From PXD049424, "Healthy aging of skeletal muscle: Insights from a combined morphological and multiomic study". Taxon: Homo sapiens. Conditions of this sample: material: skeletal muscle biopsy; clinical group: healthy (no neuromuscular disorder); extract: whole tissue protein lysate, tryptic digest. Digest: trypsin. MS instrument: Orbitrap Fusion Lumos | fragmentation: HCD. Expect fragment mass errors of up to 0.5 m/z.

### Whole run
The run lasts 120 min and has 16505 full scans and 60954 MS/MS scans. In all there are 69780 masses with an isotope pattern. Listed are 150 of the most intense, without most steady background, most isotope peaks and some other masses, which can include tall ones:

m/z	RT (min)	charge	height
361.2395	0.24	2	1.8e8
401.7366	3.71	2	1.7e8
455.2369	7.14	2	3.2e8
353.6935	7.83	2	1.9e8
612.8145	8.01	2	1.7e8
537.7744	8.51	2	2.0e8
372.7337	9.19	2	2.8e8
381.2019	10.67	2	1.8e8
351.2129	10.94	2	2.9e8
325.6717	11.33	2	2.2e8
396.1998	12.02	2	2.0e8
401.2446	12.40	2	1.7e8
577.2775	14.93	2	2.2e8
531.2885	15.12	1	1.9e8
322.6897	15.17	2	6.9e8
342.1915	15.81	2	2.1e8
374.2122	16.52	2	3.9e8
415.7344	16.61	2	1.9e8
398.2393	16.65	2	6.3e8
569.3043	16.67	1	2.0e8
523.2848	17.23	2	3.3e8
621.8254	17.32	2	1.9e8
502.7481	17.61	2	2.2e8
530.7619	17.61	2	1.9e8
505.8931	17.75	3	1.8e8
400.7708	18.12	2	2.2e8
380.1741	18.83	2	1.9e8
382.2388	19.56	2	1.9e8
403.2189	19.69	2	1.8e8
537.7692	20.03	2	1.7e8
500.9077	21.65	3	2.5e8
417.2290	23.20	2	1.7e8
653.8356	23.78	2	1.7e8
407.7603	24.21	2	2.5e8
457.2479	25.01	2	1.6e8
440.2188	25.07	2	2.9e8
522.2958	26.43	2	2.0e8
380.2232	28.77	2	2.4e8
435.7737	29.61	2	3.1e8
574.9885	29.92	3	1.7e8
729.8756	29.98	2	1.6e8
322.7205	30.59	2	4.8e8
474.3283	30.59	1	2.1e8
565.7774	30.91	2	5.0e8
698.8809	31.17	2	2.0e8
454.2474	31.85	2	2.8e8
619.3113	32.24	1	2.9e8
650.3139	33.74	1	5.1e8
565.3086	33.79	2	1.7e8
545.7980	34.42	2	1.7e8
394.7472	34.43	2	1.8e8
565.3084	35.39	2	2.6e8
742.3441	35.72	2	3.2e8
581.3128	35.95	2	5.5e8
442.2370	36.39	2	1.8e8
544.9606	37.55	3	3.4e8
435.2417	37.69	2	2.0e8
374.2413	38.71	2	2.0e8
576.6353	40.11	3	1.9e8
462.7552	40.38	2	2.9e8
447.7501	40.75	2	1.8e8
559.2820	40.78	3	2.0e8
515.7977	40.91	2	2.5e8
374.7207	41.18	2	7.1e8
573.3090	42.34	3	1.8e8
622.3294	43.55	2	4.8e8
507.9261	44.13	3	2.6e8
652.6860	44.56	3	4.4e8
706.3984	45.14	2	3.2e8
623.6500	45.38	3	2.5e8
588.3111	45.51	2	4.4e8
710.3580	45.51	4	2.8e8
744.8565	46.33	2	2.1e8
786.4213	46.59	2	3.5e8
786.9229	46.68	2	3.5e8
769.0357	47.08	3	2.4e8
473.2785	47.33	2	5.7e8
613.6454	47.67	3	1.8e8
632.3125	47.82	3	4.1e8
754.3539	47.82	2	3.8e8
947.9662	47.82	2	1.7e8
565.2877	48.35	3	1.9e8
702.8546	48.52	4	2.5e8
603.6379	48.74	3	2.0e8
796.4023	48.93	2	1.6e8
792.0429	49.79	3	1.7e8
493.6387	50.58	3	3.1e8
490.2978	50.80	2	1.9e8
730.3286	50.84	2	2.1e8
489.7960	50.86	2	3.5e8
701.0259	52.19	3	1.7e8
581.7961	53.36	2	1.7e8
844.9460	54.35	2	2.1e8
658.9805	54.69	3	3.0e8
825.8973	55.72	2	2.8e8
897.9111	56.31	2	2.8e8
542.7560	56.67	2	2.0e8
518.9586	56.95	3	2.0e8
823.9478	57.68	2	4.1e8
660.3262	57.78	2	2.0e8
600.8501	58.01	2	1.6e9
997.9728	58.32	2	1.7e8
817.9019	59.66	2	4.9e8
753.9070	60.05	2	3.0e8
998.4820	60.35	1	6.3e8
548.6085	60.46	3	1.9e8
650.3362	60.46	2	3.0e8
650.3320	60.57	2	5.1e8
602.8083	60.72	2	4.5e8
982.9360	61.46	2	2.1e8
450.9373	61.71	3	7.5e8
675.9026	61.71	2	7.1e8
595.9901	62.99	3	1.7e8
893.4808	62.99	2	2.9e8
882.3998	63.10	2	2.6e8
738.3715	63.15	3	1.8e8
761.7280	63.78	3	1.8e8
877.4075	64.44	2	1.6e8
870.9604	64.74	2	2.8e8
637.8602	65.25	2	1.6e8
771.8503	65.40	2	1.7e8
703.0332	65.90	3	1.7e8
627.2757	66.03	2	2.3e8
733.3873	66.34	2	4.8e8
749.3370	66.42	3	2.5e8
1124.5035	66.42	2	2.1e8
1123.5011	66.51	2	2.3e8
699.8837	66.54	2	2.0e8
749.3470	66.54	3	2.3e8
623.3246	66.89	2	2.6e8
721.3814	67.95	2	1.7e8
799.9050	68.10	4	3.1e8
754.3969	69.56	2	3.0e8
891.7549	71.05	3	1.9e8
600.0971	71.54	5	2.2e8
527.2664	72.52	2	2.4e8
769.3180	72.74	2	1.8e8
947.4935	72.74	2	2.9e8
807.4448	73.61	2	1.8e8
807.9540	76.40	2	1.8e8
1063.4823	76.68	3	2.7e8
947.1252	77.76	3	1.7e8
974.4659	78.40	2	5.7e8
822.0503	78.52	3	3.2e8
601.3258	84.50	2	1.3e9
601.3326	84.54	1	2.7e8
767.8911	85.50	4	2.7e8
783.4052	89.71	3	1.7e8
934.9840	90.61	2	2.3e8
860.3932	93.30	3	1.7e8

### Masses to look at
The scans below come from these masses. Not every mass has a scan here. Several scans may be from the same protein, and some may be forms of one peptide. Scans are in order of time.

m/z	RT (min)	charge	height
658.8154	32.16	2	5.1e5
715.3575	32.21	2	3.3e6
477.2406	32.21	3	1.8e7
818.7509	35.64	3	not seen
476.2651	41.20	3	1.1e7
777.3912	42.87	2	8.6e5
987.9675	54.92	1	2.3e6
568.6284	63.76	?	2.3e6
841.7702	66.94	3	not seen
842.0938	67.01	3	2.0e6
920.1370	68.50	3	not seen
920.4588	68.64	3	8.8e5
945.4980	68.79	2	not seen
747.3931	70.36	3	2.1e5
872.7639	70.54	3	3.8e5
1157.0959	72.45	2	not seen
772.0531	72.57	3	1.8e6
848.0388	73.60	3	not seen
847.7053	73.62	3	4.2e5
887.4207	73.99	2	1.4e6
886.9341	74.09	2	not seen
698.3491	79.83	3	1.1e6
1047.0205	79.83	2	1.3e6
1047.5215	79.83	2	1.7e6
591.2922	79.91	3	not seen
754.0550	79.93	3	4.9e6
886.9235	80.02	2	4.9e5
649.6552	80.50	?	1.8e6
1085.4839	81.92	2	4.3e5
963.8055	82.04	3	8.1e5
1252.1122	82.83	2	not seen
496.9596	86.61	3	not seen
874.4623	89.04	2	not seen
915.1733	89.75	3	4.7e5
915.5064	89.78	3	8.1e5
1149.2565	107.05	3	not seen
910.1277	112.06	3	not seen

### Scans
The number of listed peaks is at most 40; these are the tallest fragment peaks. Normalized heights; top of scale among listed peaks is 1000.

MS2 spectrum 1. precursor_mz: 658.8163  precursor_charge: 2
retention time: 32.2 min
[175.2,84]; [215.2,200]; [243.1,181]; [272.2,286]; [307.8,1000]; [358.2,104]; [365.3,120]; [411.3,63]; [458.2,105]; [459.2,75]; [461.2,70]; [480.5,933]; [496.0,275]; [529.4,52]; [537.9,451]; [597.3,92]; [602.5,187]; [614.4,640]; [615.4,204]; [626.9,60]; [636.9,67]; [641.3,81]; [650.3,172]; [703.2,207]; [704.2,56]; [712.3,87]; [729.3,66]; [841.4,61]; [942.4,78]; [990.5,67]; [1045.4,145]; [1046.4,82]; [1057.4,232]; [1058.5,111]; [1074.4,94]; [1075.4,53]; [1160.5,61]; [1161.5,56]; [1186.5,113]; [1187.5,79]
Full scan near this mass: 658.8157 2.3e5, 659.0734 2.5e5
Putative peptide: IEDTEDWRPR (confidence 99%)
Source protein: Isoform 3 of PDZ and LIM domain protein 5 (PDLIM5, Q96HC4-3) (or a close relative)
Peak labels:
y1	175.2
y2	272.2
y4	614.4
y5	729.3
y5^2	365.3
y7^2	480.5
y8	1074.4
y8^2	537.9
y9^2	602.5
b2	243.1
b3	358.2
b4	459.2
b6	703.2
b8	1045.4
y3-NH3	411.3
y4-NH3	597.3
y5-NH3	712.3
y6-NH3	841.4
y7-NH3	942.4
y8-NH3	1057.4
y9-NH3	1186.5
a2	215.2
y4 isotope	615.4
b6 isotope	704.2
b8 isotope	1046.4
y8-NH3 isotope	1058.5
y8 isotope	1075.4
y9-NH3 isotope	1187.5

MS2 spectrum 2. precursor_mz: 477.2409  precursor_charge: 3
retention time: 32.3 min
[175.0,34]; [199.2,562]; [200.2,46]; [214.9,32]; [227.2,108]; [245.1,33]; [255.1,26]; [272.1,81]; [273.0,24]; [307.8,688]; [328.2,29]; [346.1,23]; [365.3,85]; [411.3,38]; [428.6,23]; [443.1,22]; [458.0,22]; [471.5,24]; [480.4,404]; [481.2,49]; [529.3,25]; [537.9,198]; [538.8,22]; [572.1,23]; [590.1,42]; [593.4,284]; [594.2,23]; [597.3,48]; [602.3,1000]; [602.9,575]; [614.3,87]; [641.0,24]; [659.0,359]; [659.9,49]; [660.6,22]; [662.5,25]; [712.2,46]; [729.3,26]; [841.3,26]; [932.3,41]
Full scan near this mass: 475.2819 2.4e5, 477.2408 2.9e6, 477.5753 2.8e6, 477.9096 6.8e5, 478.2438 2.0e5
Against scan 1, this peptide measures about 113.08 Da heavier. Recurring here: scan 1's y1, y2, y4, y5, y5^2, y7^2, y8^2 and y9^2. Shifted by that mass: scan 1's b4 to 572.1 (b5 here).
Putative peptide: LIEDTEDWRPR (confidence 99%)
Source protein: Isoform 3 of PDZ and LIM domain protein 5 (PDLIM5, Q96HC4-3) (or a close relative)
Peak labels:
y1	175.0
y2	272.1
y4	614.3
y4^2	307.8
y5	729.3
y5^2	365.3
y7^2	480.4
y8^2	537.9
y9^2	602.3
y10^2	659.0
b2	227.2
b5	572.1
y2-NH3	255.1
y3-NH3	411.3
y4-NH3	597.3
y9-H2O^2	593.4
a2	199.2
a3	328.2

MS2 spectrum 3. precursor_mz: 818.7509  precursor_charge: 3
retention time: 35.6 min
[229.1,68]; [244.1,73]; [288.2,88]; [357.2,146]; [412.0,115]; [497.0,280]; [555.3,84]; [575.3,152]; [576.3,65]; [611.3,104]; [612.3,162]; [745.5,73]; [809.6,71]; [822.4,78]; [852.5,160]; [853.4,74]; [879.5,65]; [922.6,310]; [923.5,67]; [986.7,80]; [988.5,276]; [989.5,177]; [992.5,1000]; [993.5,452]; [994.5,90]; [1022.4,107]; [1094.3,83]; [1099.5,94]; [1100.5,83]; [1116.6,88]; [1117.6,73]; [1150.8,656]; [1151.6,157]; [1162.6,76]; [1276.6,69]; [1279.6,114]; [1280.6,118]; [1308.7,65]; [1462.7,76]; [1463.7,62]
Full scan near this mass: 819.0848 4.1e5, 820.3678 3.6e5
Putative peptide: GPP[Oxidation]GSAGAPGKDGLNGLP[Oxidation]GPIGPP[Oxidation]GP[Oxidation]R (confidence 25%); else GPP[Oxidation]GSAGAPGKDGLNGLP[Oxidation]GPIGP[Oxidation]P[Oxidation]GPR (confidence 10%)
Source protein: Collagen alpha-1(I) chain (COL1A1, P02452), if the peptide is right
Peak labels under the best match:
y2	288.2
y5	555.3
y6	612.3
y8	822.4
y8^2	412.0
y9	879.5
y10	992.5
y10^2	497.0
y12	1162.6
y13	1276.6
y19^2	922.6
y21^2	986.7
y22^2	1022.4
y24^2	1094.3
y25^2	1150.8
b8	611.3
b17	1462.7
y10 isotope	993.5
b17 isotope	1463.7

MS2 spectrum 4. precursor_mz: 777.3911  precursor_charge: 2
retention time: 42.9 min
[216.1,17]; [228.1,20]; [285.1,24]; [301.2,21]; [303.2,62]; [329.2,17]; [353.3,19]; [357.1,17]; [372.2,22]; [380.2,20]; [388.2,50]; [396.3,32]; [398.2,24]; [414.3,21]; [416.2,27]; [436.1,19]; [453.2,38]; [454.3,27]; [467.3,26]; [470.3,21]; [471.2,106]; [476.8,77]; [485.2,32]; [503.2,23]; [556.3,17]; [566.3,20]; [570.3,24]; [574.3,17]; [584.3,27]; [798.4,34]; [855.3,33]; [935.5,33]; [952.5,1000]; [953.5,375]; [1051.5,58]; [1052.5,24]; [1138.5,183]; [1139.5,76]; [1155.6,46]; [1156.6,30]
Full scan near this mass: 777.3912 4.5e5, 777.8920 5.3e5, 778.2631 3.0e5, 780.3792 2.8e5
Putative peptide: STGGISVPGPMGPSGPR (confidence 99%)
Source protein: Collagen alpha-1(I) chain (COL1A1, P02452)
Peak labels:
y3	329.2
y6	570.3
y8	798.4
y9	855.3
y10	952.5
y10^2	476.8
y11	1051.5
b4	303.2
b6	503.2
y10-NH3	935.5
b3-H2O	228.1
b4-H2O	285.1
b6-H2O	485.2
b7-H2O	584.3
a5	388.2
a7	574.3
y12 or b13	1138.5
y10 isotope	953.5
y11 isotope	1052.5

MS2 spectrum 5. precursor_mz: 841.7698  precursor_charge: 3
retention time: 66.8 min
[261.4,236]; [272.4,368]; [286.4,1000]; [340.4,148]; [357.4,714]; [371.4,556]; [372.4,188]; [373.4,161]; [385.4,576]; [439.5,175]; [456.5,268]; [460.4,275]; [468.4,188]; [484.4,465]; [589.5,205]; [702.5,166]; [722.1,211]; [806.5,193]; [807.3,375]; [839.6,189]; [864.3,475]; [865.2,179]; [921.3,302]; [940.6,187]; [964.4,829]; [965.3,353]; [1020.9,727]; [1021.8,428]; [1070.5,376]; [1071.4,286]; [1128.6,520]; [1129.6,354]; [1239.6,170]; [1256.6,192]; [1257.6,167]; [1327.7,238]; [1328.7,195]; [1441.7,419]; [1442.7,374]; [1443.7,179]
Putative peptide: IGDVVLSIDGINAQGMTHLEAQNK (confidence 99%)
Source protein: Isoform 3 of PDZ and LIM domain protein 5 (PDLIM5, Q96HC4-3) (or a close relative)
Peak labels:
y2	261.4
y4	460.4
y5	589.5
y6	702.5
y7	839.6
y8	940.6
y10	1128.6
y11	1256.6
y12	1327.7
y13	1441.7
y15^2	806.5
y16^2	864.3
y18^2	964.4
y19^2	1020.9
y20^2	1070.5
b3	286.4
b4	385.4
b5	484.4
y3-H2O	371.4
y11-NH3	1239.6
a5	456.5
y3-H2O isotope	372.4
y10 isotope	1129.6
y11 isotope	1257.6
y12 isotope	1328.7
y13 isotope	1442.7

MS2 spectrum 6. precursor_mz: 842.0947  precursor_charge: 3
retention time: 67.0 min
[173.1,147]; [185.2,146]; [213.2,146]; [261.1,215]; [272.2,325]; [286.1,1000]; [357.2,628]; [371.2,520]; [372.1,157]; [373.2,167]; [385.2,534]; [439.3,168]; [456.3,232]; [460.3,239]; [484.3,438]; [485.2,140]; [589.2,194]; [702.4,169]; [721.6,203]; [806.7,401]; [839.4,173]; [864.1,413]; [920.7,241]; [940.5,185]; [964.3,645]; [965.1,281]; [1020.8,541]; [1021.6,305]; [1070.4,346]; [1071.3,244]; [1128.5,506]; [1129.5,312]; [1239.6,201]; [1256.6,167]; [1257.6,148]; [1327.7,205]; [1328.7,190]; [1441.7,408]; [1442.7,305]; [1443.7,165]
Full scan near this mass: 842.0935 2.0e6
Against scan 5, this peptide measures about 0.97 Da heavier. Shared peaks include scan 5's y10, y11, y12, y15^2, y16^2, y18^2, y19^2 and y20^2.
Putative peptide: IGDVVLSIDGIN[Deamidated]AQGMTHLEAQNK (confidence 55%); else IGDVVLSIDGINAQ[Deamidated]GMTHLEAQNK (confidence 30%); else IGDVVLSIDGINAQGMTHLEAQNK selected as M+1 (confidence 5%)
Source protein: Isoform 3 of PDZ and LIM domain protein 5 (PDLIM5, Q96HC4-3) (or a close relative)
Peak labels under the best match:
y2	261.1
y4	460.3
y5	589.2
y6	702.4
y7	839.4
y8	940.5
y10	1128.5
y11	1256.6
y12	1327.7
y13^2	721.6
y15^2	806.7
y16^2	864.1
y17^2	920.7
y18^2	964.3
y19^2	1020.8
y20^2	1070.4
b3	286.1
b4	385.2
b5	484.3
y3-H2O	371.2
y11-NH3	1239.6
a4	357.2
a5	456.3
b5 isotope	485.2
y10 isotope	1129.5
y11 isotope	1257.6
y12 isotope	1328.7

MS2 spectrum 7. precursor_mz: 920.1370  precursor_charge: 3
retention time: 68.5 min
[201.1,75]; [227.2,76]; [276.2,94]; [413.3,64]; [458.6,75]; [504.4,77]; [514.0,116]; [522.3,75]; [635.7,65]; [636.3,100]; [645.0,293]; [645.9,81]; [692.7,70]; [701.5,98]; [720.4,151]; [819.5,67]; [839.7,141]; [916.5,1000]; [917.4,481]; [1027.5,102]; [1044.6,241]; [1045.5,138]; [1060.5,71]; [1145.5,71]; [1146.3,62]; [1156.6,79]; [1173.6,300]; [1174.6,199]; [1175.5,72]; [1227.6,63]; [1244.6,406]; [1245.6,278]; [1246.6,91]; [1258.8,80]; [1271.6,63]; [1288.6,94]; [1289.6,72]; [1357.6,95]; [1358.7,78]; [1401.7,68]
Putative peptide: QKEVNENFAIDLIAEQPVSEVETR (confidence 90%)
Source protein: NADH dehydrogenase [ubiquinone] iron-sulfur protein 6, mitochondrial (NDUFS6, O75380)
Peak labels:
y2	276.2
y4	504.4
y6	720.4
y7	819.5
y8	916.5
y8^2	458.6
y9	1044.6
y11	1244.6
y12	1357.6
b9	1060.5
b11	1288.6
b11^2	645.0
b12	1401.7
b12^2	701.5
y9-NH3	1027.5
y11-NH3	1227.6
b11-NH3	1271.6
y10 or b10	1173.6
y8 isotope	917.4
y9 isotope	1045.5
y11 isotope	1245.6
b11 isotope	1289.6
y12 isotope	1358.7

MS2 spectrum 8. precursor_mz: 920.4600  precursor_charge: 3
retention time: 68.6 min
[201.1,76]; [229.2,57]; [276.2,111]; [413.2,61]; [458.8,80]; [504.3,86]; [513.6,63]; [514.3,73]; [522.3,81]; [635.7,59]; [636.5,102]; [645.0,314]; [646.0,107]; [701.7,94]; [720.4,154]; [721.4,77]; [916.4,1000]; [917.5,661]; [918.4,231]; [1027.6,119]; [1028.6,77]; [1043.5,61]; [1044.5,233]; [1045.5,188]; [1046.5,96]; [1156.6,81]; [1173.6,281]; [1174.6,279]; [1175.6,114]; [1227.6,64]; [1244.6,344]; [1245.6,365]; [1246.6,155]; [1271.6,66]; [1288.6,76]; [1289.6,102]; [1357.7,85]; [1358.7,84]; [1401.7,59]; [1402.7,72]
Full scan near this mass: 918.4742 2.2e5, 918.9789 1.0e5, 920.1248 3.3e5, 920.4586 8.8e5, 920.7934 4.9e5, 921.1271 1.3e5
Putative peptide: QKEVN[Deamidated]ENFAIDLIAEQPVSEVETR (confidence 25%); else QKEVNEN[Deamidated]FAIDLIAEQPVSEVETR (confidence 25%); else Q[Deamidated]KEVNENFAIDLIAEQPVSEVETR (confidence 20%); else QKEVNENFAIDLIAEQ[Deamidated]PVSEVETR (confidence 15%)
Source protein: NADH dehydrogenase [ubiquinone] iron-sulfur protein 6, mitochondrial (NDUFS6, O75380)
Peak labels under the best match:
y2	276.2
y4	504.3
y6	720.4
y8	916.4
y8^2	458.8
y9	1044.5
y10	1173.6
y11	1244.6
y12	1357.7
b11	1289.6
b11^2	645.0
b12	1402.7
b12^2	701.7
y9-NH3	1027.6
y11-NH3	1227.6
b9-H2O	1043.5
b11-H2O	1271.6
b11-H2O^2	636.5
a2	229.2
b10-H2O or y10-NH3	1156.6
y6 isotope	721.4
y8 isotope	917.5
y9-NH3 isotope	1028.6
y9 isotope	1045.5
y12 isotope	1358.7

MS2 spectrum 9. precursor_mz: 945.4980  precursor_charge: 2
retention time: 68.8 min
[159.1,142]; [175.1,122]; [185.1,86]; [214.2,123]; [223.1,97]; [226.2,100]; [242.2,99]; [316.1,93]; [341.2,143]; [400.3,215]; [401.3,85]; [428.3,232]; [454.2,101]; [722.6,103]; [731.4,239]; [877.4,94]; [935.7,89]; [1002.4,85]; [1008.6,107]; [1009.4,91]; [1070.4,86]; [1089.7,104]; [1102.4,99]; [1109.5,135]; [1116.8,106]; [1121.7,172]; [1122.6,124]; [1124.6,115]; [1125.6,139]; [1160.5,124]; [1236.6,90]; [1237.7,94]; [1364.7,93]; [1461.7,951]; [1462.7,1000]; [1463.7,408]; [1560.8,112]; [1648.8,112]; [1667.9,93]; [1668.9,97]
Putative peptide: KLSVPQDLMMEELSLR selected as M+1 (confidence 99%)
Source protein: Myozenin-3 (MYOZ3, Q8TDC0)
Peak labels:
y1	175.1
y7	877.4
y8	1008.6
y9	1121.7
y10	1236.6
y11	1364.7
y12	1461.7
y12^2	731.4
y13	1560.8
b2	242.2
b4	428.3
y12-H2O^2	722.6
b10-H2O	1125.6
a2	214.2
a4	400.3
y9 isotope	1122.6
y12 isotope	1462.7

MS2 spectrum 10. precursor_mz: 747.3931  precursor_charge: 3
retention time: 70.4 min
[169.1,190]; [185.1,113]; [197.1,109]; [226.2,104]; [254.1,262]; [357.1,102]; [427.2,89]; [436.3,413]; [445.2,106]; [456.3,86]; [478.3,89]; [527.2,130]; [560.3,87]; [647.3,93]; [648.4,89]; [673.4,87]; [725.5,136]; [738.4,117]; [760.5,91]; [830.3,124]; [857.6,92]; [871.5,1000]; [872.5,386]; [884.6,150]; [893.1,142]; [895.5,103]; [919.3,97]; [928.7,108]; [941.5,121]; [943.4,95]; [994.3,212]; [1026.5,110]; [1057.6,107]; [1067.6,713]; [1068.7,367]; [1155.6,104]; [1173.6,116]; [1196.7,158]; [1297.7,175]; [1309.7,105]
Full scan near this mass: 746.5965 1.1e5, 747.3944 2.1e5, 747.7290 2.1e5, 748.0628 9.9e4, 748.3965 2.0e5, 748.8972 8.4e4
Putative peptide: GPVMAAMGDLTEPVPTLDLGKK (confidence 99%)
Source protein: Myozenin-3 (MYOZ3, Q8TDC0)
Peak labels:
y4	445.2
y5	560.3
y6	673.4
y8	871.5
y8^2	436.3
y10	1067.6
y11	1196.7
y12	1297.7
y16^2	857.6
y17^2	893.1
y18^2	928.7
y19^2	994.3
b3	254.1
b5	456.3
b6	527.2
b9	830.3
b10	943.4
b12	1173.6
b11-H2O	1026.5
a3	226.2
y8 isotope	872.5
y10 isotope	1068.7

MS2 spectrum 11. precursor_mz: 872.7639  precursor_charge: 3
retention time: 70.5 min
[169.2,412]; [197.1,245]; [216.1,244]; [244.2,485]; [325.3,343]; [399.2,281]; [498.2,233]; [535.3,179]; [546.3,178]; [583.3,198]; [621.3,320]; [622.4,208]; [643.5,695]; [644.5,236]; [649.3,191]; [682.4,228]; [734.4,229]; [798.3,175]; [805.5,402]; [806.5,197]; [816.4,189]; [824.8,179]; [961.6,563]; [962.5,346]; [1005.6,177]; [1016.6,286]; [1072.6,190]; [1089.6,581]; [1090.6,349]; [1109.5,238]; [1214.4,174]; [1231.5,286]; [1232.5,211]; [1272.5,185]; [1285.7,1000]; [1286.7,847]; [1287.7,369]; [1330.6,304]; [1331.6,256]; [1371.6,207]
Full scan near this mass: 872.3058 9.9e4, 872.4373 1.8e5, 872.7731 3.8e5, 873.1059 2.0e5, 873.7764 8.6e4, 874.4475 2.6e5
Putative peptide: TNVGYNPSPGDEVPVQ[Deamidated]GVAITFEPK (confidence 30%); else TNVGYNPSPGDEVPVQGVAITFEPK selected as M+1 (confidence 25%); else TNVGYN[Deamidated]PSPGDEVPVQGVAITFEPK (confidence 10%)
Source protein: Voltage-dependent L-type calcium channel subunit beta-1 (CACNB1, Q02641), if the peptide is right
Peak labels under the best match:
y2	244.2
y5	621.3
y6	734.4
y7	805.5
y9	961.6
y10	1090.6
y10^2	546.3
b2	216.1
b5	535.3
b6	649.3
b6^2	325.3
b12	1231.5
b13	1330.6
y10-H2O	1072.6
b8-NH3	816.4
y7 isotope	806.5
y9 isotope	962.5
b12 isotope	1232.5
b13 isotope	1331.6

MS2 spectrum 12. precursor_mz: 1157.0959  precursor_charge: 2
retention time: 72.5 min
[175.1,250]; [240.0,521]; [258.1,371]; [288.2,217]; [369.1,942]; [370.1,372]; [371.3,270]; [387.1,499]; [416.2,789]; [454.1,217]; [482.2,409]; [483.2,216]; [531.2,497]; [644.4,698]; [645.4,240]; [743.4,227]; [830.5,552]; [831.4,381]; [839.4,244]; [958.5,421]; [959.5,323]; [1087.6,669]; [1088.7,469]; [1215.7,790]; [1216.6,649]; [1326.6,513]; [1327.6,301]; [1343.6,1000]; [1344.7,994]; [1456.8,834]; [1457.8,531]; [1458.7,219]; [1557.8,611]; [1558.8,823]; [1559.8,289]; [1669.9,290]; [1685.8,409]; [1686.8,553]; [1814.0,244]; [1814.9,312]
Putative peptide: EQELQQTLQQEQSVLDQLR (confidence 90%)
Source protein: Plectin (PLEC, Q15149)
Peak labels:
y1	175.1
y2	288.2
y3	416.2
y4	531.2
y5	644.4
y6	743.4
y7	830.5
y8	958.5
y9	1087.6
y10	1215.7
y11	1343.6
y12	1456.8
y13	1557.8
y14	1685.8
y15	1814.0
b2	258.1
b3	387.1
b14	1669.9
y11-NH3	1326.6
b2-H2O	240.0
b3-H2O	369.1
b4-H2O	482.2
b7-H2O	839.4
y5 isotope	645.4
y7 isotope	831.4
y8 isotope	959.5
y9 isotope	1088.7
y10 isotope	1216.6
y11-NH3 isotope	1327.6
y11 isotope	1344.7
y12 isotope	1457.8
y15 isotope	1814.9

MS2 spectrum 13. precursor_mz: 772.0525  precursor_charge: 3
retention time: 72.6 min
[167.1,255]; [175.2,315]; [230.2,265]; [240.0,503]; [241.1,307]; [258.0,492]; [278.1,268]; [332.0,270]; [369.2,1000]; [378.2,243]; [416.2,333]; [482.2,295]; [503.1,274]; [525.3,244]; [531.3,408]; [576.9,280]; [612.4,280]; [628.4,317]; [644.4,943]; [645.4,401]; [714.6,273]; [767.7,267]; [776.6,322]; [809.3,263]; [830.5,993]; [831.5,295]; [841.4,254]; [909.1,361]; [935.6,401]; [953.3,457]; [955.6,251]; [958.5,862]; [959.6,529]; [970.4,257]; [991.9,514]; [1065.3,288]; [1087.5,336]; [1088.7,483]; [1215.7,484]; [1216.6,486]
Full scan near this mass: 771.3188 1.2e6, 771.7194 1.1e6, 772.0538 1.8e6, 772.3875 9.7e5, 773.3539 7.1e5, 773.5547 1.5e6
Putative peptide: EQELQQTLQQEQ[Deamidated]SVLDQLR (confidence 30%); else EQELQQ[Deamidated]TLQQEQSVLDQLR (confidence 25%); else EQELQ[Deamidated]QTLQQEQSVLDQLR (confidence 15%); else EQELQQTLQQ[Deamidated]EQSVLDQLR (confidence 15%)
Source protein: Plectin (PLEC, Q15149)
Peak labels under the best match:
y1	175.2
y3	416.2
y4	531.3
y5	644.4
y7	830.5
y8	959.6
y9	1088.7
y10	1216.6
b2	258.0
b5	628.4
b8	970.4
y16-H2O^2	955.6
b3-H2O	369.2
b4-H2O	482.2
a2	230.2
y5 isotope	645.4
y7 isotope	831.5

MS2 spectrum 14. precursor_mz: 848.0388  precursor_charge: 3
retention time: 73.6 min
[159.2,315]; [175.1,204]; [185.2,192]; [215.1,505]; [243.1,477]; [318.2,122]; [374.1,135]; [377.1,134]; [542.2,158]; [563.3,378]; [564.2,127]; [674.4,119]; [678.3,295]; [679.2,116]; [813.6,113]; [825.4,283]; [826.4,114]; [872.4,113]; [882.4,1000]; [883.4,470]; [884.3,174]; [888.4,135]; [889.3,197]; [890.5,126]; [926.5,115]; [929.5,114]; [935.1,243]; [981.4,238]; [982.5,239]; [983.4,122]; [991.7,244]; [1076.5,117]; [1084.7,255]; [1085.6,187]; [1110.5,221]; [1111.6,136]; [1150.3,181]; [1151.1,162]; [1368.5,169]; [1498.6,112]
Putative peptide: ELMWLN[Deamidated]EKEEEEVGFDWSDR (confidence 75%)
Source protein: Plectin (PLEC, Q15149), if the peptide is right
Peak labels:
y1	175.1
y3	377.1
y4	563.3
y5	678.3
y6	825.4
y7	882.4
y8	981.4
y9	1110.5
y11	1368.5
y13^2	813.6
y18^2	1150.3
b2	243.1
b3	374.1
y15-H2O^2	926.5
b4-H2O	542.2
a2	215.1
imm. W	159.2
y4 isotope	564.2
y5 isotope	679.2
y6 isotope	826.4
y7 isotope	883.4
y9 isotope	1111.6

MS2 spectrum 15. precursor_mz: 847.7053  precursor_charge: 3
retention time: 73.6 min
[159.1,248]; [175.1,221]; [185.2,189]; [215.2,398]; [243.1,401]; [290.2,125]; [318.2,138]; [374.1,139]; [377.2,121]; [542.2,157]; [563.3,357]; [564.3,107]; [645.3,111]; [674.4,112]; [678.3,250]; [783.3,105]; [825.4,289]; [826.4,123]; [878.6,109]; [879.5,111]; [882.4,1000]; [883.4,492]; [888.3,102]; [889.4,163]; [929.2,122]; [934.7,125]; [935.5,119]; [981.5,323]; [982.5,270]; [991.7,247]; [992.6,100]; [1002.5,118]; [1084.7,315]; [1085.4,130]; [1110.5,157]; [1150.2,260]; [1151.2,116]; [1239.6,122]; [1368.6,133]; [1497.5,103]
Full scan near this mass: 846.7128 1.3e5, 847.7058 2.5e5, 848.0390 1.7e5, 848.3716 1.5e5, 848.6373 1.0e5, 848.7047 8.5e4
Putative peptide: ELMWLNEKEEEEVGFDWSDR (confidence 90%)
Source protein: Plectin (PLEC, Q15149)
Peak labels:
y1	175.1
y2	290.2
y3	377.2
y4	563.3
y5	678.3
y6	825.4
y7	882.4
y8	981.5
y9	1110.5
y10	1239.6
y11	1368.6
y12	1497.5
y16^2	991.7
y17^2	1084.7
y18^2	1150.2
b2	243.1
b3	374.1
b4-H2O	542.2
a2	215.2
imm. W	159.1
y4 isotope	564.3
y6 isotope	826.4
y7 isotope	883.4

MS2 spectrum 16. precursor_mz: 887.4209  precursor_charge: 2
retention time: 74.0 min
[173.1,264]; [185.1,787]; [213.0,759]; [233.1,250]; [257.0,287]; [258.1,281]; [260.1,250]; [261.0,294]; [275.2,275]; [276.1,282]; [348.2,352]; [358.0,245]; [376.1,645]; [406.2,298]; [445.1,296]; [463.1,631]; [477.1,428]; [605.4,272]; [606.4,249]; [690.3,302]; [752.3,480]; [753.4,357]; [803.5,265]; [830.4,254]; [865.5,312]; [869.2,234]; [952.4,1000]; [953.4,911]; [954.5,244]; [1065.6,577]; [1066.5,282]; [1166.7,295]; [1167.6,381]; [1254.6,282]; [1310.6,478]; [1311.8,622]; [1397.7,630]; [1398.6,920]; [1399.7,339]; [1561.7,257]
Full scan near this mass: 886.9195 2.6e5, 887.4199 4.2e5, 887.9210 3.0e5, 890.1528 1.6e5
Putative peptide: DPYSGSTISLFQ[Deamidated]AMQK (confidence 70%); else DPYSGSTISLFQAMQK selected as M+1 (confidence 5%)
Source protein: Plectin (PLEC, Q15149), if the peptide is right
Peak labels under the best match:
y2	275.2
y3	406.2
y6	753.4
y8	953.4
y9	1066.5
y10	1167.6
y11	1254.6
y12	1311.8
y13	1398.6
y14	1561.7
y15^2	830.4
b2	213.0
b3	376.1
b4	463.1
b3-H2O	358.0
b4-H2O	445.1
b7-H2O	690.3
a2	185.1
a3	348.2
y4 or y8^2	477.1
y8 isotope	954.5
y13 isotope	1399.7

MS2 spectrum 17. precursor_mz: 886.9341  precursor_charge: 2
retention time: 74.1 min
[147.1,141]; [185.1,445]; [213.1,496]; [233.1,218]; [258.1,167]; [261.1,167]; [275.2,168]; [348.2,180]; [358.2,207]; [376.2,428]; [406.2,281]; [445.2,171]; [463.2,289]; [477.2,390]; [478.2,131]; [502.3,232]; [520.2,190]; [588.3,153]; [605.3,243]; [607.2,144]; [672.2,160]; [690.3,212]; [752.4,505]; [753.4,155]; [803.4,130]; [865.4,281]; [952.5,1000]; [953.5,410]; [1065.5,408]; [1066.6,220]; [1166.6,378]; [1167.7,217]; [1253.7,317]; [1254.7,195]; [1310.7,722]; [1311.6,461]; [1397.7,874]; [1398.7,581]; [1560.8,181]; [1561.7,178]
Putative peptide: DPYSGSTISLFQAMQK (confidence 99%)
Source protein: Plectin (PLEC, Q15149)
Peak labels:
y1	147.1
y2	275.2
y3	406.2
y4	477.2
y5	605.3
y6	752.4
y7	865.4
y8	952.5
y9	1065.5
y10	1166.6
y11	1253.7
y12	1310.7
y13	1397.7
y14	1560.8
b2	213.1
b3	376.2
b4	463.2
b5	520.2
b6	607.2
y2-NH3	258.1
y5-NH3	588.3
b3-H2O	358.2
b4-H2O	445.2
b5-H2O	502.3
b7-H2O	690.3
b8-H2O	803.4
a2	185.1
a3	348.2
y4 isotope	478.2
y6 isotope	753.4
y8 isotope	953.5
y9 isotope	1066.6
y10 isotope	1167.7
y11 isotope	1254.7
y12 isotope	1311.6
y13 isotope	1398.7
y14 isotope	1561.7

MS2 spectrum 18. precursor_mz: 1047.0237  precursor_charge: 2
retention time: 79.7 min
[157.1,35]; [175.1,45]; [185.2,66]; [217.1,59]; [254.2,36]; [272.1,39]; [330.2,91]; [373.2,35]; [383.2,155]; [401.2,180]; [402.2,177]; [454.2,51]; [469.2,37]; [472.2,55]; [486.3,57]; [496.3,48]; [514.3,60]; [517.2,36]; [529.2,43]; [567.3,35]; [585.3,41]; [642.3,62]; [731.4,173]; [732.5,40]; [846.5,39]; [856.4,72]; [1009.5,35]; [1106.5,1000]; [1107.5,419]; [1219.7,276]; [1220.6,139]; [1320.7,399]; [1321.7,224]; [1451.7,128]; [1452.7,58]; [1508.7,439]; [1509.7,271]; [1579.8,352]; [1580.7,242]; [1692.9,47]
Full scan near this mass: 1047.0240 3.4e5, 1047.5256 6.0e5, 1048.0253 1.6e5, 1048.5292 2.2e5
Putative peptide: ALSEIAGMTLPYDTLDQVR (confidence 90%)
Source protein: NADH-ubiquinone oxidoreductase 75 kDa subunit, mitochondrial (NDUFS1, P28331)
Peak labels:
y1	175.1
y3	402.2
y4	517.2
y6	731.4
y7	846.5
y8	1009.5
y9	1106.5
y10	1219.7
y11	1320.7
y12	1451.7
y13	1508.7
y14	1579.8
y15	1692.9
b2	185.2
b3	272.1
b4	401.2
b5	514.3
b6	585.3
b7	642.3
b3-H2O	254.2
b4-H2O	383.2
b5-H2O	496.3
b6-H2O	567.3
b9-H2O	856.4
a4	373.2
a5	486.3
y6 isotope	732.5
y9 isotope	1107.5
y10 isotope	1220.6
y11 isotope	1321.7
y12 isotope	1452.7
y13 isotope	1509.7
y14 isotope	1580.7

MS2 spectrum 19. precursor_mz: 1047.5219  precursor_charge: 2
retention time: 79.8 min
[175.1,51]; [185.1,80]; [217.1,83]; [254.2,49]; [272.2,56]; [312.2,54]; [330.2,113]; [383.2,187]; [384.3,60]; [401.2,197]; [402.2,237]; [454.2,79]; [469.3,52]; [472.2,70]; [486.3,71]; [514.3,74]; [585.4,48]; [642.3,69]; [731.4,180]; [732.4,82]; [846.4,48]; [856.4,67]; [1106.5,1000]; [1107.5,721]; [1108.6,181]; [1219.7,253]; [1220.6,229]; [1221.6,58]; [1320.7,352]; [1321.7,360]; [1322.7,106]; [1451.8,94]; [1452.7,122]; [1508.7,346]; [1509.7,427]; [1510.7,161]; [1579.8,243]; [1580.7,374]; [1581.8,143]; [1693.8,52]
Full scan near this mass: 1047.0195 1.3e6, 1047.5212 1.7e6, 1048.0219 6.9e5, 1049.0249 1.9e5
Putative peptide: not identified

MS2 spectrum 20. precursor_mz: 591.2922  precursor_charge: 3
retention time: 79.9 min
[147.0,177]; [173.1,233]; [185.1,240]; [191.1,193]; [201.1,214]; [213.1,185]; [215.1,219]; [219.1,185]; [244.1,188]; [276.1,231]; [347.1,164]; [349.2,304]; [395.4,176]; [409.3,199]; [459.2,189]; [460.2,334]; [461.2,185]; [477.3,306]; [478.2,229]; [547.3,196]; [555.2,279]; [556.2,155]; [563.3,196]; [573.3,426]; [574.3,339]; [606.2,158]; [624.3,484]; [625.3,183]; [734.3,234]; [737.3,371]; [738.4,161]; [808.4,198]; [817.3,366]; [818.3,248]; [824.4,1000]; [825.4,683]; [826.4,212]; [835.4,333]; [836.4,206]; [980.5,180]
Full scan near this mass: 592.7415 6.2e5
Putative peptide: DPYTEQTISLFQAMK (confidence 99%)
Source protein: Plectin (PLEC, Q15149)
Peak labels:
y1	147.0
y3	349.2
y4	477.3
y5	624.3
y6	737.3
y7	824.4
b2	213.1
b5	606.2
b6	734.3
b7	835.4
b7-H2O	817.3
b7-H2O^2	409.3
a2	185.1
b4-H2O or y4-H2O	459.2
y5 isotope	625.3
y6 isotope	738.4
b7-H2O isotope	818.3
y7 isotope	825.4
b7 isotope	836.4

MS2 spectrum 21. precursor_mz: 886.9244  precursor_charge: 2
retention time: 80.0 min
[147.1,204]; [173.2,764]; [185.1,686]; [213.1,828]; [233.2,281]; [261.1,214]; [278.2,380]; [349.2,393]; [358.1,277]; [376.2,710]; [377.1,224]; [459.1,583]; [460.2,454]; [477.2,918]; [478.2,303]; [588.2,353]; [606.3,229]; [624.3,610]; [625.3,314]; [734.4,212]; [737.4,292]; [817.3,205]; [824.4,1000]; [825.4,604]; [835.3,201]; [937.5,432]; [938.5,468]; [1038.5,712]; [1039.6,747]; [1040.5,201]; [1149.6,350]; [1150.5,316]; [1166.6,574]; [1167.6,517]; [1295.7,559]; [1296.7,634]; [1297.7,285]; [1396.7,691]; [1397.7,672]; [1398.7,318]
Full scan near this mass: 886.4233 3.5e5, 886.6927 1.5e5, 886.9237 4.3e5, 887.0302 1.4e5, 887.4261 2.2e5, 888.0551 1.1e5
Relative to scan 20, this peptide measures about 0.98 Da heavier. Recurring here: that scan's b2, b5, b6, b7, y1 and y3.
Putative peptide: DPYTEQTISLFQ[Deamidated]AMK (confidence 80%); else DPYTEQTISLFQAMK selected as M+1 (confidence 10%)
Source protein: Plectin (PLEC, Q15149)
Peak labels under the best match:
y1	147.1
y2	278.2
y3	349.2
y5	625.3
y7	825.4
y8	938.5
y9	1039.6
y10	1167.6
y11	1296.7
y12	1397.7
b2	213.1
b3	376.2
b4	477.2
b5	606.3
b6	734.4
b7	835.3
b11	1295.7
y2-NH3	261.1
b3-H2O	358.1
b4-H2O	459.1
b5-H2O	588.2
b7-H2O	817.3
a2	185.1
b3 isotope	377.1
y9 isotope	1040.5
y11 isotope	1297.7
y12 isotope	1398.7

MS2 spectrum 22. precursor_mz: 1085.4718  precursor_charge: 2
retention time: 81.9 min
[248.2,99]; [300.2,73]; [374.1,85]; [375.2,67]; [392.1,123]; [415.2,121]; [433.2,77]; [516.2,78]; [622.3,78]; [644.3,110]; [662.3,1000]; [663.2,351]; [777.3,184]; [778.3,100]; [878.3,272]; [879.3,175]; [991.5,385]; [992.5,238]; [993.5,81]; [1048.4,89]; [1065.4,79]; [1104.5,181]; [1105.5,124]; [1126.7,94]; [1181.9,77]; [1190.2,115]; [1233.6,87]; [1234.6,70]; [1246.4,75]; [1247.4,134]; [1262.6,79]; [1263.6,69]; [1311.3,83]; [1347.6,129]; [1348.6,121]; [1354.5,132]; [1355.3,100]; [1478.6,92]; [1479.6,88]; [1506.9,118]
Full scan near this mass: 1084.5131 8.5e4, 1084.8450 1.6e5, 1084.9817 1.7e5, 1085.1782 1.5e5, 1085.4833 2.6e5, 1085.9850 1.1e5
Putative peptide: GLFDEEMN[Deamidated]EILTDPSDDTK (confidence 55%); else GLFDEEMNEILTDPSDDTK selected as M+1 (confidence 15%)
Source protein: Plectin (PLEC, Q15149), if the peptide is right
Peak labels under the best match:
y2	248.2
y6	662.3
y7	777.3
y8	878.3
y9	991.5
y10	1104.5
y11	1233.6
y12	1348.6
y13	1479.6
b4	433.2
y6-H2O	644.3
b3-H2O	300.2
b4-H2O	415.2
b9-H2O	1048.4
y6 isotope	663.2
y7 isotope	778.3
y8 isotope	879.3
y9 isotope	992.5
y10 isotope	1105.5
y11 isotope	1234.6

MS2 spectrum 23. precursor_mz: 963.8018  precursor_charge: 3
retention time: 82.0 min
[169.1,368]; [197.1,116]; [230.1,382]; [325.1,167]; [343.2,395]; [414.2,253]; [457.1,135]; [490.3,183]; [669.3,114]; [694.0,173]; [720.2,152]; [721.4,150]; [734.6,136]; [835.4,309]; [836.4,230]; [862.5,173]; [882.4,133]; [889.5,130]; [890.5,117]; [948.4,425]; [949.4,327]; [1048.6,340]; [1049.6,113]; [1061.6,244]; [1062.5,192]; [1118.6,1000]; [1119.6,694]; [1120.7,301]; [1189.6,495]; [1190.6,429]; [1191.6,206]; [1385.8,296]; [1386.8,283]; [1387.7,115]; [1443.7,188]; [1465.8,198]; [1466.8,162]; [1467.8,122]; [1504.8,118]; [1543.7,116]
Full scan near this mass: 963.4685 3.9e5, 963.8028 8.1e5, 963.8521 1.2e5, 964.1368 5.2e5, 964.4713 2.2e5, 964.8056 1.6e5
Putative peptide: TQLASWSDPTEETGPVAGILDTETLEK selected as M+1 (confidence 40%)
Source protein: Plectin (PLEC, Q15149), if the peptide is right
Peak labels:
y4	490.3
y6	720.2
y7	835.4
y8	948.4
y9	1061.6
y10	1118.6
y11	1189.6
y13	1385.8
y15	1543.7
b2	230.1
b3	343.2
b4	414.2
b8	889.5
b3-H2O	325.1
b6-H2O	669.3
y8 isotope	949.4
y9 isotope	1062.5
y10 isotope	1119.6
y11 isotope	1190.6
y13 isotope	1386.8

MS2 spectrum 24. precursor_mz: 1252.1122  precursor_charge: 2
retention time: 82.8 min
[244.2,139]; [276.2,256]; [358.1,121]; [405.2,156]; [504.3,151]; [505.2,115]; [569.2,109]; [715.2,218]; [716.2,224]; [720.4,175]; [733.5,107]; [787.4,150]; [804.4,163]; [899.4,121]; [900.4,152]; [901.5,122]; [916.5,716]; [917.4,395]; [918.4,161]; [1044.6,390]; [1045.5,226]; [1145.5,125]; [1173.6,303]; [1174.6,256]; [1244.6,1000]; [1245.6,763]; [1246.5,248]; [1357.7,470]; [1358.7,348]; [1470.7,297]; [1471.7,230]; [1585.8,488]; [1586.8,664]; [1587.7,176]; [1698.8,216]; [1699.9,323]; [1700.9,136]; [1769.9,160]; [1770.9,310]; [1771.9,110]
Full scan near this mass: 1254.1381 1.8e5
Relative to scan 7, this peptide measures about 255.18 Da lighter. Recurring here: scan 7's y2, y4, y6 and y8.
Putative peptide: EVNENFAIDLIAEQ[Deamidated]PVSEVETR (confidence 55%); else EVNENFAIDLIAEQPVSEVETR selected as M+1 (confidence 25%)
Source protein: NADH dehydrogenase [ubiquinone] iron-sulfur protein 6, mitochondrial (NDUFS6, O75380)
Peak labels under the best match:
y2	276.2
y3	405.2
y4	504.3
y6	720.4
y8	916.5
y9	1045.5
y10	1174.6
y11	1245.6
y13	1471.7
y14	1586.8
y15	1699.9
y16	1770.9
b6	733.5
b7	804.4
b10	1145.5
b5-NH3	569.2
b6-H2O	715.2
b6-NH3	716.2
b7-NH3	787.4
b8-NH3	900.4
b8-H2O or y8-NH3	899.4
y11 isotope	1246.5
y15 isotope	1700.9
y16 isotope	1771.9

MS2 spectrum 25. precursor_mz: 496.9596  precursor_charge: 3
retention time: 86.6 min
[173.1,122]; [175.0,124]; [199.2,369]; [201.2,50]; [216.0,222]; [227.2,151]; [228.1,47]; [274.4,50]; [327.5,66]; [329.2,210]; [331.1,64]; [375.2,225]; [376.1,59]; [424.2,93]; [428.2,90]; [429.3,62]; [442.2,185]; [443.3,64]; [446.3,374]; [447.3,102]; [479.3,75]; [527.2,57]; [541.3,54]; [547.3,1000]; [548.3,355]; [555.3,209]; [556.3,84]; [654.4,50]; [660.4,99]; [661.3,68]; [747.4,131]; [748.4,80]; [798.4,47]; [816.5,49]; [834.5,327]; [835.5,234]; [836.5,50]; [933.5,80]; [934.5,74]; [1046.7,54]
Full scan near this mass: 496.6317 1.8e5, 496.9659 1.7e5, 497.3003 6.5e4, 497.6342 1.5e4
Putative peptide: LISQ[Deamidated]IVSSITASLR (confidence 60%); else LISQIVSSITASLR selected as M+1 (confidence 25%)
Source protein: Tubulin alpha-4A chain (TUBA4A, P68366) (or a close relative)
Peak labels under the best match:
y1	175.0
y3	375.2
y4	446.3
y5	547.3
y5^2	274.4
y6	660.4
y7	747.4
y8	834.5
y9	933.5
y10	1046.7
b2	227.2
y4-H2O	428.2
a2	199.2
y3 isotope	376.1
y4 isotope	447.3
y5 isotope	548.3
y7 isotope	748.4

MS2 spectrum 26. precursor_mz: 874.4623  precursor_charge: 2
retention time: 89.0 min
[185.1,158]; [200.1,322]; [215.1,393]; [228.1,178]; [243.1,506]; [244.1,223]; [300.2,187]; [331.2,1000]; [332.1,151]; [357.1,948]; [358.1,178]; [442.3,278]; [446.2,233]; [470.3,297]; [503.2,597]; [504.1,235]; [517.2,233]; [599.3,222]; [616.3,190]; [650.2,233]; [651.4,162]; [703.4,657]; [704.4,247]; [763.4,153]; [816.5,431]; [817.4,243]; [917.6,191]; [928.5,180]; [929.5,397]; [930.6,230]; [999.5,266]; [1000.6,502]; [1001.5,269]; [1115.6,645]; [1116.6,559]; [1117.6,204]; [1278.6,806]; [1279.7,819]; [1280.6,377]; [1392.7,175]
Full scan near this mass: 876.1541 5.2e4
Putative peptide: LENLYDALISVADPSK (confidence 99%)
Source protein: Dehydrogenase/reductase SDR family member 7C (DHRS7C, A6NNS2)
Peak labels:
y3	331.2
y4	446.2
y5	517.2
y7	703.4
y8	816.5
y9	929.5
y10	1000.6
y11	1115.6
y12	1278.6
b2	243.1
b3	357.1
b4	470.3
y6-NH3	599.3
a2	215.1
a4	442.3
y6 or b5-NH3	616.3
b3 isotope	358.1
y7 isotope	704.4
y8 isotope	817.4
y9 isotope	930.6
y10 isotope	1001.5
y11 isotope	1116.6

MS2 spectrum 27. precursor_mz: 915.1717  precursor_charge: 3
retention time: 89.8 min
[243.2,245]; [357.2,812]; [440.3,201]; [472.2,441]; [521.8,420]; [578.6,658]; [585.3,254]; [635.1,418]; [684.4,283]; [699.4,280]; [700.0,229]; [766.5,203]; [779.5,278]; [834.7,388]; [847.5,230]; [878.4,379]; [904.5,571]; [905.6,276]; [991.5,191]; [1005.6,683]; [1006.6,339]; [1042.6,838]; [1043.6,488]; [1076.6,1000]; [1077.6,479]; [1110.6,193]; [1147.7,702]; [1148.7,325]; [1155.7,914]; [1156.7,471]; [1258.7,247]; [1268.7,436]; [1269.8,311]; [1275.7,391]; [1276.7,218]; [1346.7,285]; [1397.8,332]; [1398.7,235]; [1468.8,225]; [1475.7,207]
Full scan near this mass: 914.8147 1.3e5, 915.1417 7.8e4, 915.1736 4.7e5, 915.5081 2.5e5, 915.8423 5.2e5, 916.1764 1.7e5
Putative peptide: GIIRPGTAFELLEAQAATGYVIDPIK (confidence 99%)
Source protein: Plectin (PLEC, Q15149)
Peak labels:
y3	357.2
y4	472.2
y5	585.3
y6	684.4
y7	847.5
y8	904.5
y9	1005.6
y10	1076.6
y11	1147.7
y12	1275.7
y13	1346.7
y14	1475.7
b4	440.3
b8	766.5
b10	1042.6
b10^2	521.8
b11	1155.7
b11^2	578.6
b12	1268.7
b12^2	635.1
b13	1397.8
b13^2	699.4
b14	1468.8
b16^2	834.7
y2-NH3	243.2
y12-NH3	1258.7
y8 isotope	905.6
y9 isotope	1006.6
b10 isotope	1043.6
y10 isotope	1077.6
y11 isotope	1148.7
b11 isotope	1156.7
b12 isotope	1269.8
y12 isotope	1276.7
b13 isotope	1398.7

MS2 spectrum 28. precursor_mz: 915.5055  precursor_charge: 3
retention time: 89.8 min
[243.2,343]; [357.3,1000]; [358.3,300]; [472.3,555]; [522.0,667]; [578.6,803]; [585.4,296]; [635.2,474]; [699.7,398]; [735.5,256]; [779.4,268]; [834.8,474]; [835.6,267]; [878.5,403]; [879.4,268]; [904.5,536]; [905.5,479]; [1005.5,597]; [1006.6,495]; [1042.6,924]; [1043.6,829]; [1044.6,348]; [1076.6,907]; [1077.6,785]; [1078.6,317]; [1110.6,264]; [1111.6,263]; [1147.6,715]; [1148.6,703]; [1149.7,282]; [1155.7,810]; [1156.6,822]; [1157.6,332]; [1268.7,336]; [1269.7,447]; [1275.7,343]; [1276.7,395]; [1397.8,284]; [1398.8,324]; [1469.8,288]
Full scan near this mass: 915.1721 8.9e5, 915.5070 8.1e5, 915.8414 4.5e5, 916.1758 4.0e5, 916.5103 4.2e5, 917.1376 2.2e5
Putative peptide: GIIRPGTAFELLEAQAATGYVIDPIK selected as M+1 (confidence 35%)
Source protein: Plectin (PLEC, Q15149), if the peptide is right
Peak labels:
y3	357.3
y4	472.3
y5	585.4
y8	904.5
y9	1005.5
y10	1076.6
y11	1147.6
y12	1275.7
b10	1042.6
b10^2	522.0
b11	1155.7
b11^2	578.6
b12	1268.7
b12^2	635.2
b13	1397.8
b13^2	699.7
b16^2	834.8
y2-NH3	243.2
y3 isotope	358.3
y10 isotope	1077.6

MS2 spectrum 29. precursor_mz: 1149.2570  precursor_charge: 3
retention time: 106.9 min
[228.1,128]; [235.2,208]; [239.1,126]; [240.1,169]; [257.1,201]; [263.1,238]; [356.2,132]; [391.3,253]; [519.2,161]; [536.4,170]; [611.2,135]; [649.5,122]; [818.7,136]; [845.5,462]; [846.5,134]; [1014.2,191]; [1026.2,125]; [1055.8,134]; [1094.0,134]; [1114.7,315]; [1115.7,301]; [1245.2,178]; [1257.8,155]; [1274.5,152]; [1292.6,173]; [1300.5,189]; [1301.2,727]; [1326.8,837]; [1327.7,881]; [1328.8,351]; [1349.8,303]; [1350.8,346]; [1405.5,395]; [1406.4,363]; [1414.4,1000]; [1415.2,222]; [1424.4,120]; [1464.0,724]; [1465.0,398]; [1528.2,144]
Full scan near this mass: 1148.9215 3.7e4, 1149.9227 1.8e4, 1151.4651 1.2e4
Putative peptide: YVQQVQVSCFNELEVCIHPDGVIPVLTFLR (confidence 90%)
Source protein: NADH dehydrogenase [ubiquinone] iron-sulfur protein 3, mitochondrial (NDUFS3, O75489)
Peak labels:
y4	536.4
y5	649.5
y10	1114.7
y12	1326.8
y13	1464.0
y22^2	1257.8
y24^2	1350.8
y27^2	1528.2
b2	263.1
b3	391.3
b4	519.2
b24^2	1349.8
a2	235.2
y7 or b7	845.5
y23^2 or b23^2	1301.2
y13 isotope	1465.0

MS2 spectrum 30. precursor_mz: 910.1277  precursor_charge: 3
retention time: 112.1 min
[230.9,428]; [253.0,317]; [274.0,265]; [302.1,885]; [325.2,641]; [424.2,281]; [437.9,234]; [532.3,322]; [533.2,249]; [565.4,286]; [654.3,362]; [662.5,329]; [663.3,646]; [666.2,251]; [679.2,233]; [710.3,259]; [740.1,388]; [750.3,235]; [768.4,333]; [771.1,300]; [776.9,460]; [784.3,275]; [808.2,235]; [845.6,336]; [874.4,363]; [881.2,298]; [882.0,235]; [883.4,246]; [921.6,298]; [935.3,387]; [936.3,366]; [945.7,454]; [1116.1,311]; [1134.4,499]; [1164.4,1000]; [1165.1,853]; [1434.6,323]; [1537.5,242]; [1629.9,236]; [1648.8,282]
Putative peptide: DDAVPN[Deamidated]LIQLITNSVEMHAYTVQR (confidence 45%); else DDAVPNLIQ[Deamidated]LITNSVEMHAYTVQR (confidence 25%); else DDAVPNLIQLITNSVEMHAYTVQR selected as M+1 (confidence 25%)
Source protein: AP-1 complex subunit gamma-1 (AP1G1, O43747)
Peak labels under the best match:
y5	666.2
y7	874.4
y7^2	437.9
y9	1134.4
y12	1434.6
y13^2	768.4
y14	1648.8
y15^2	881.2
y16^2	945.7
y19^2	1116.1
y20^2	1165.1
y20^3	776.9
b2	230.9
b3	302.1
a3	274.0

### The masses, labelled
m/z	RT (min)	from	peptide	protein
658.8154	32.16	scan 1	IEDTEDWRPR	PDLIM5 (or a close relative)
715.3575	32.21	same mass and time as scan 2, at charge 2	LIEDTEDWRPR	PDLIM5 (or a close relative)
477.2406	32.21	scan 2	LIEDTEDWRPR	PDLIM5 (or a close relative)
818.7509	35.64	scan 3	GPP[Oxidation]GSAGAPGKDGLNGLP[Oxidation]GPIGPP[Oxidation]GP[Oxidation]R (only a guess)	COL1A1, if the peptide is right
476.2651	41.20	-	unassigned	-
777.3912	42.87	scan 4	STGGISVPGPMGPSGPR	COL1A1
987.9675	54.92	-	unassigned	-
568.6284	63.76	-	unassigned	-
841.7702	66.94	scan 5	IGDVVLSIDGINAQGMTHLEAQNK	PDLIM5 (or a close relative)
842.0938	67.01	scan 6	IGDVVLSIDGIN[Deamidated]AQGMTHLEAQNK (modification uncertain)	PDLIM5 (or a close relative)
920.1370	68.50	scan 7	QKEVNENFAIDLIAEQPVSEVETR	NDUFS6
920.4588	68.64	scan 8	QKEVN[Deamidated]ENFAIDLIAEQPVSEVETR (site uncertain)	NDUFS6
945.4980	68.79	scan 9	KLSVPQDLMMEELSLR selected as M+1	MYOZ3
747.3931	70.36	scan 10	GPVMAAMGDLTEPVPTLDLGKK	MYOZ3
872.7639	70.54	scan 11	TNVGYNPSPGDEVPVQ[Deamidated]GVAITFEPK (only a guess)	CACNB1, if the peptide is right
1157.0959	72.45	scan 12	EQELQQTLQQEQSVLDQLR	PLEC
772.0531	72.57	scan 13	EQELQQTLQQEQ[Deamidated]SVLDQLR (site uncertain)	PLEC
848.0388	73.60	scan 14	ELMWLN[Deamidated]EKEEEEVGFDWSDR (uncertain)	PLEC, if the peptide is right
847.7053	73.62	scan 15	ELMWLNEKEEEEVGFDWSDR	PLEC
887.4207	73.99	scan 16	DPYSGSTISLFQ[Deamidated]AMQK (uncertain)	PLEC, if the peptide is right
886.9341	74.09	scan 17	DPYSGSTISLFQAMQK	PLEC
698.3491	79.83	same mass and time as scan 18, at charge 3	ALSEIAGMTLPYDTLDQVR	NDUFS1
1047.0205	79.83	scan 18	ALSEIAGMTLPYDTLDQVR	NDUFS1
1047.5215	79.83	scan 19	unassigned	-
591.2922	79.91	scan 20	DPYTEQTISLFQAMK	PLEC
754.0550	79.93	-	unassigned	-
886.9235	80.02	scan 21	DPYTEQTISLFQ[Deamidated]AMK (uncertain)	PLEC
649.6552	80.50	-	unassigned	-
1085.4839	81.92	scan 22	GLFDEEMN[Deamidated]EILTDPSDDTK (uncertain)	PLEC, if the peptide is right
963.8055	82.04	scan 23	TQLASWSDPTEETGPVAGILDTETLEK selected as M+1 (only a guess)	PLEC, if the peptide is right
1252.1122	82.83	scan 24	EVNENFAIDLIAEQ[Deamidated]PVSEVETR (uncertain)	NDUFS6
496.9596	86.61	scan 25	LISQ[Deamidated]IVSSITASLR (modification uncertain)	TUBA4A (or a close relative)
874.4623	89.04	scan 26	LENLYDALISVADPSK	DHRS7C
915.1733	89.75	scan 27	GIIRPGTAFELLEAQAATGYVIDPIK	PLEC
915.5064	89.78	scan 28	GIIRPGTAFELLEAQAATGYVIDPIK selected as M+1 (only a guess)	PLEC, if the peptide is right
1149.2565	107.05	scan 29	YVQQVQVSCFNELEVCIHPDGVIPVLTFLR	NDUFS3
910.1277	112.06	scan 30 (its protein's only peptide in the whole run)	DDAVPN[Deamidated]LIQLITNSVEMHAYTVQR (modification uncertain)	AP1G1 (rests on one peptide)

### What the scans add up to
- Scans 1, 2, 5 and 6: 3 peptides of Isoform 3 of PDZ and LIM domain protein 5 (PDLIM5, Q96HC4-3). These scans cover residues 46-69 and 141-151 of its 214 residues. Each could also come from a close relative.
- Scans 7, 8 and 24: 2 peptides of NADH dehydrogenase [ubiquinone] iron-sulfur protein 6, mitochondrial (NDUFS6, O75380). These scans cover residues 60-83 of its 124 residues.
- Scans 9 and 10: 2 peptides of Myozenin-3 (MYOZ3, Q8TDC0). These scans cover residues 8-44 of its 251 residues.
- Scans 12, 13, 15, 17, 20, 21 and 27: 5 peptides of Plectin (PLEC, Q15149). These scans cover residues 765-784, 2199-2217, 3575-3590, 3910-3924 and 4093-4118 of its 4684 residues. Scans 14, 16, 22, 23 and 28 may belong here too.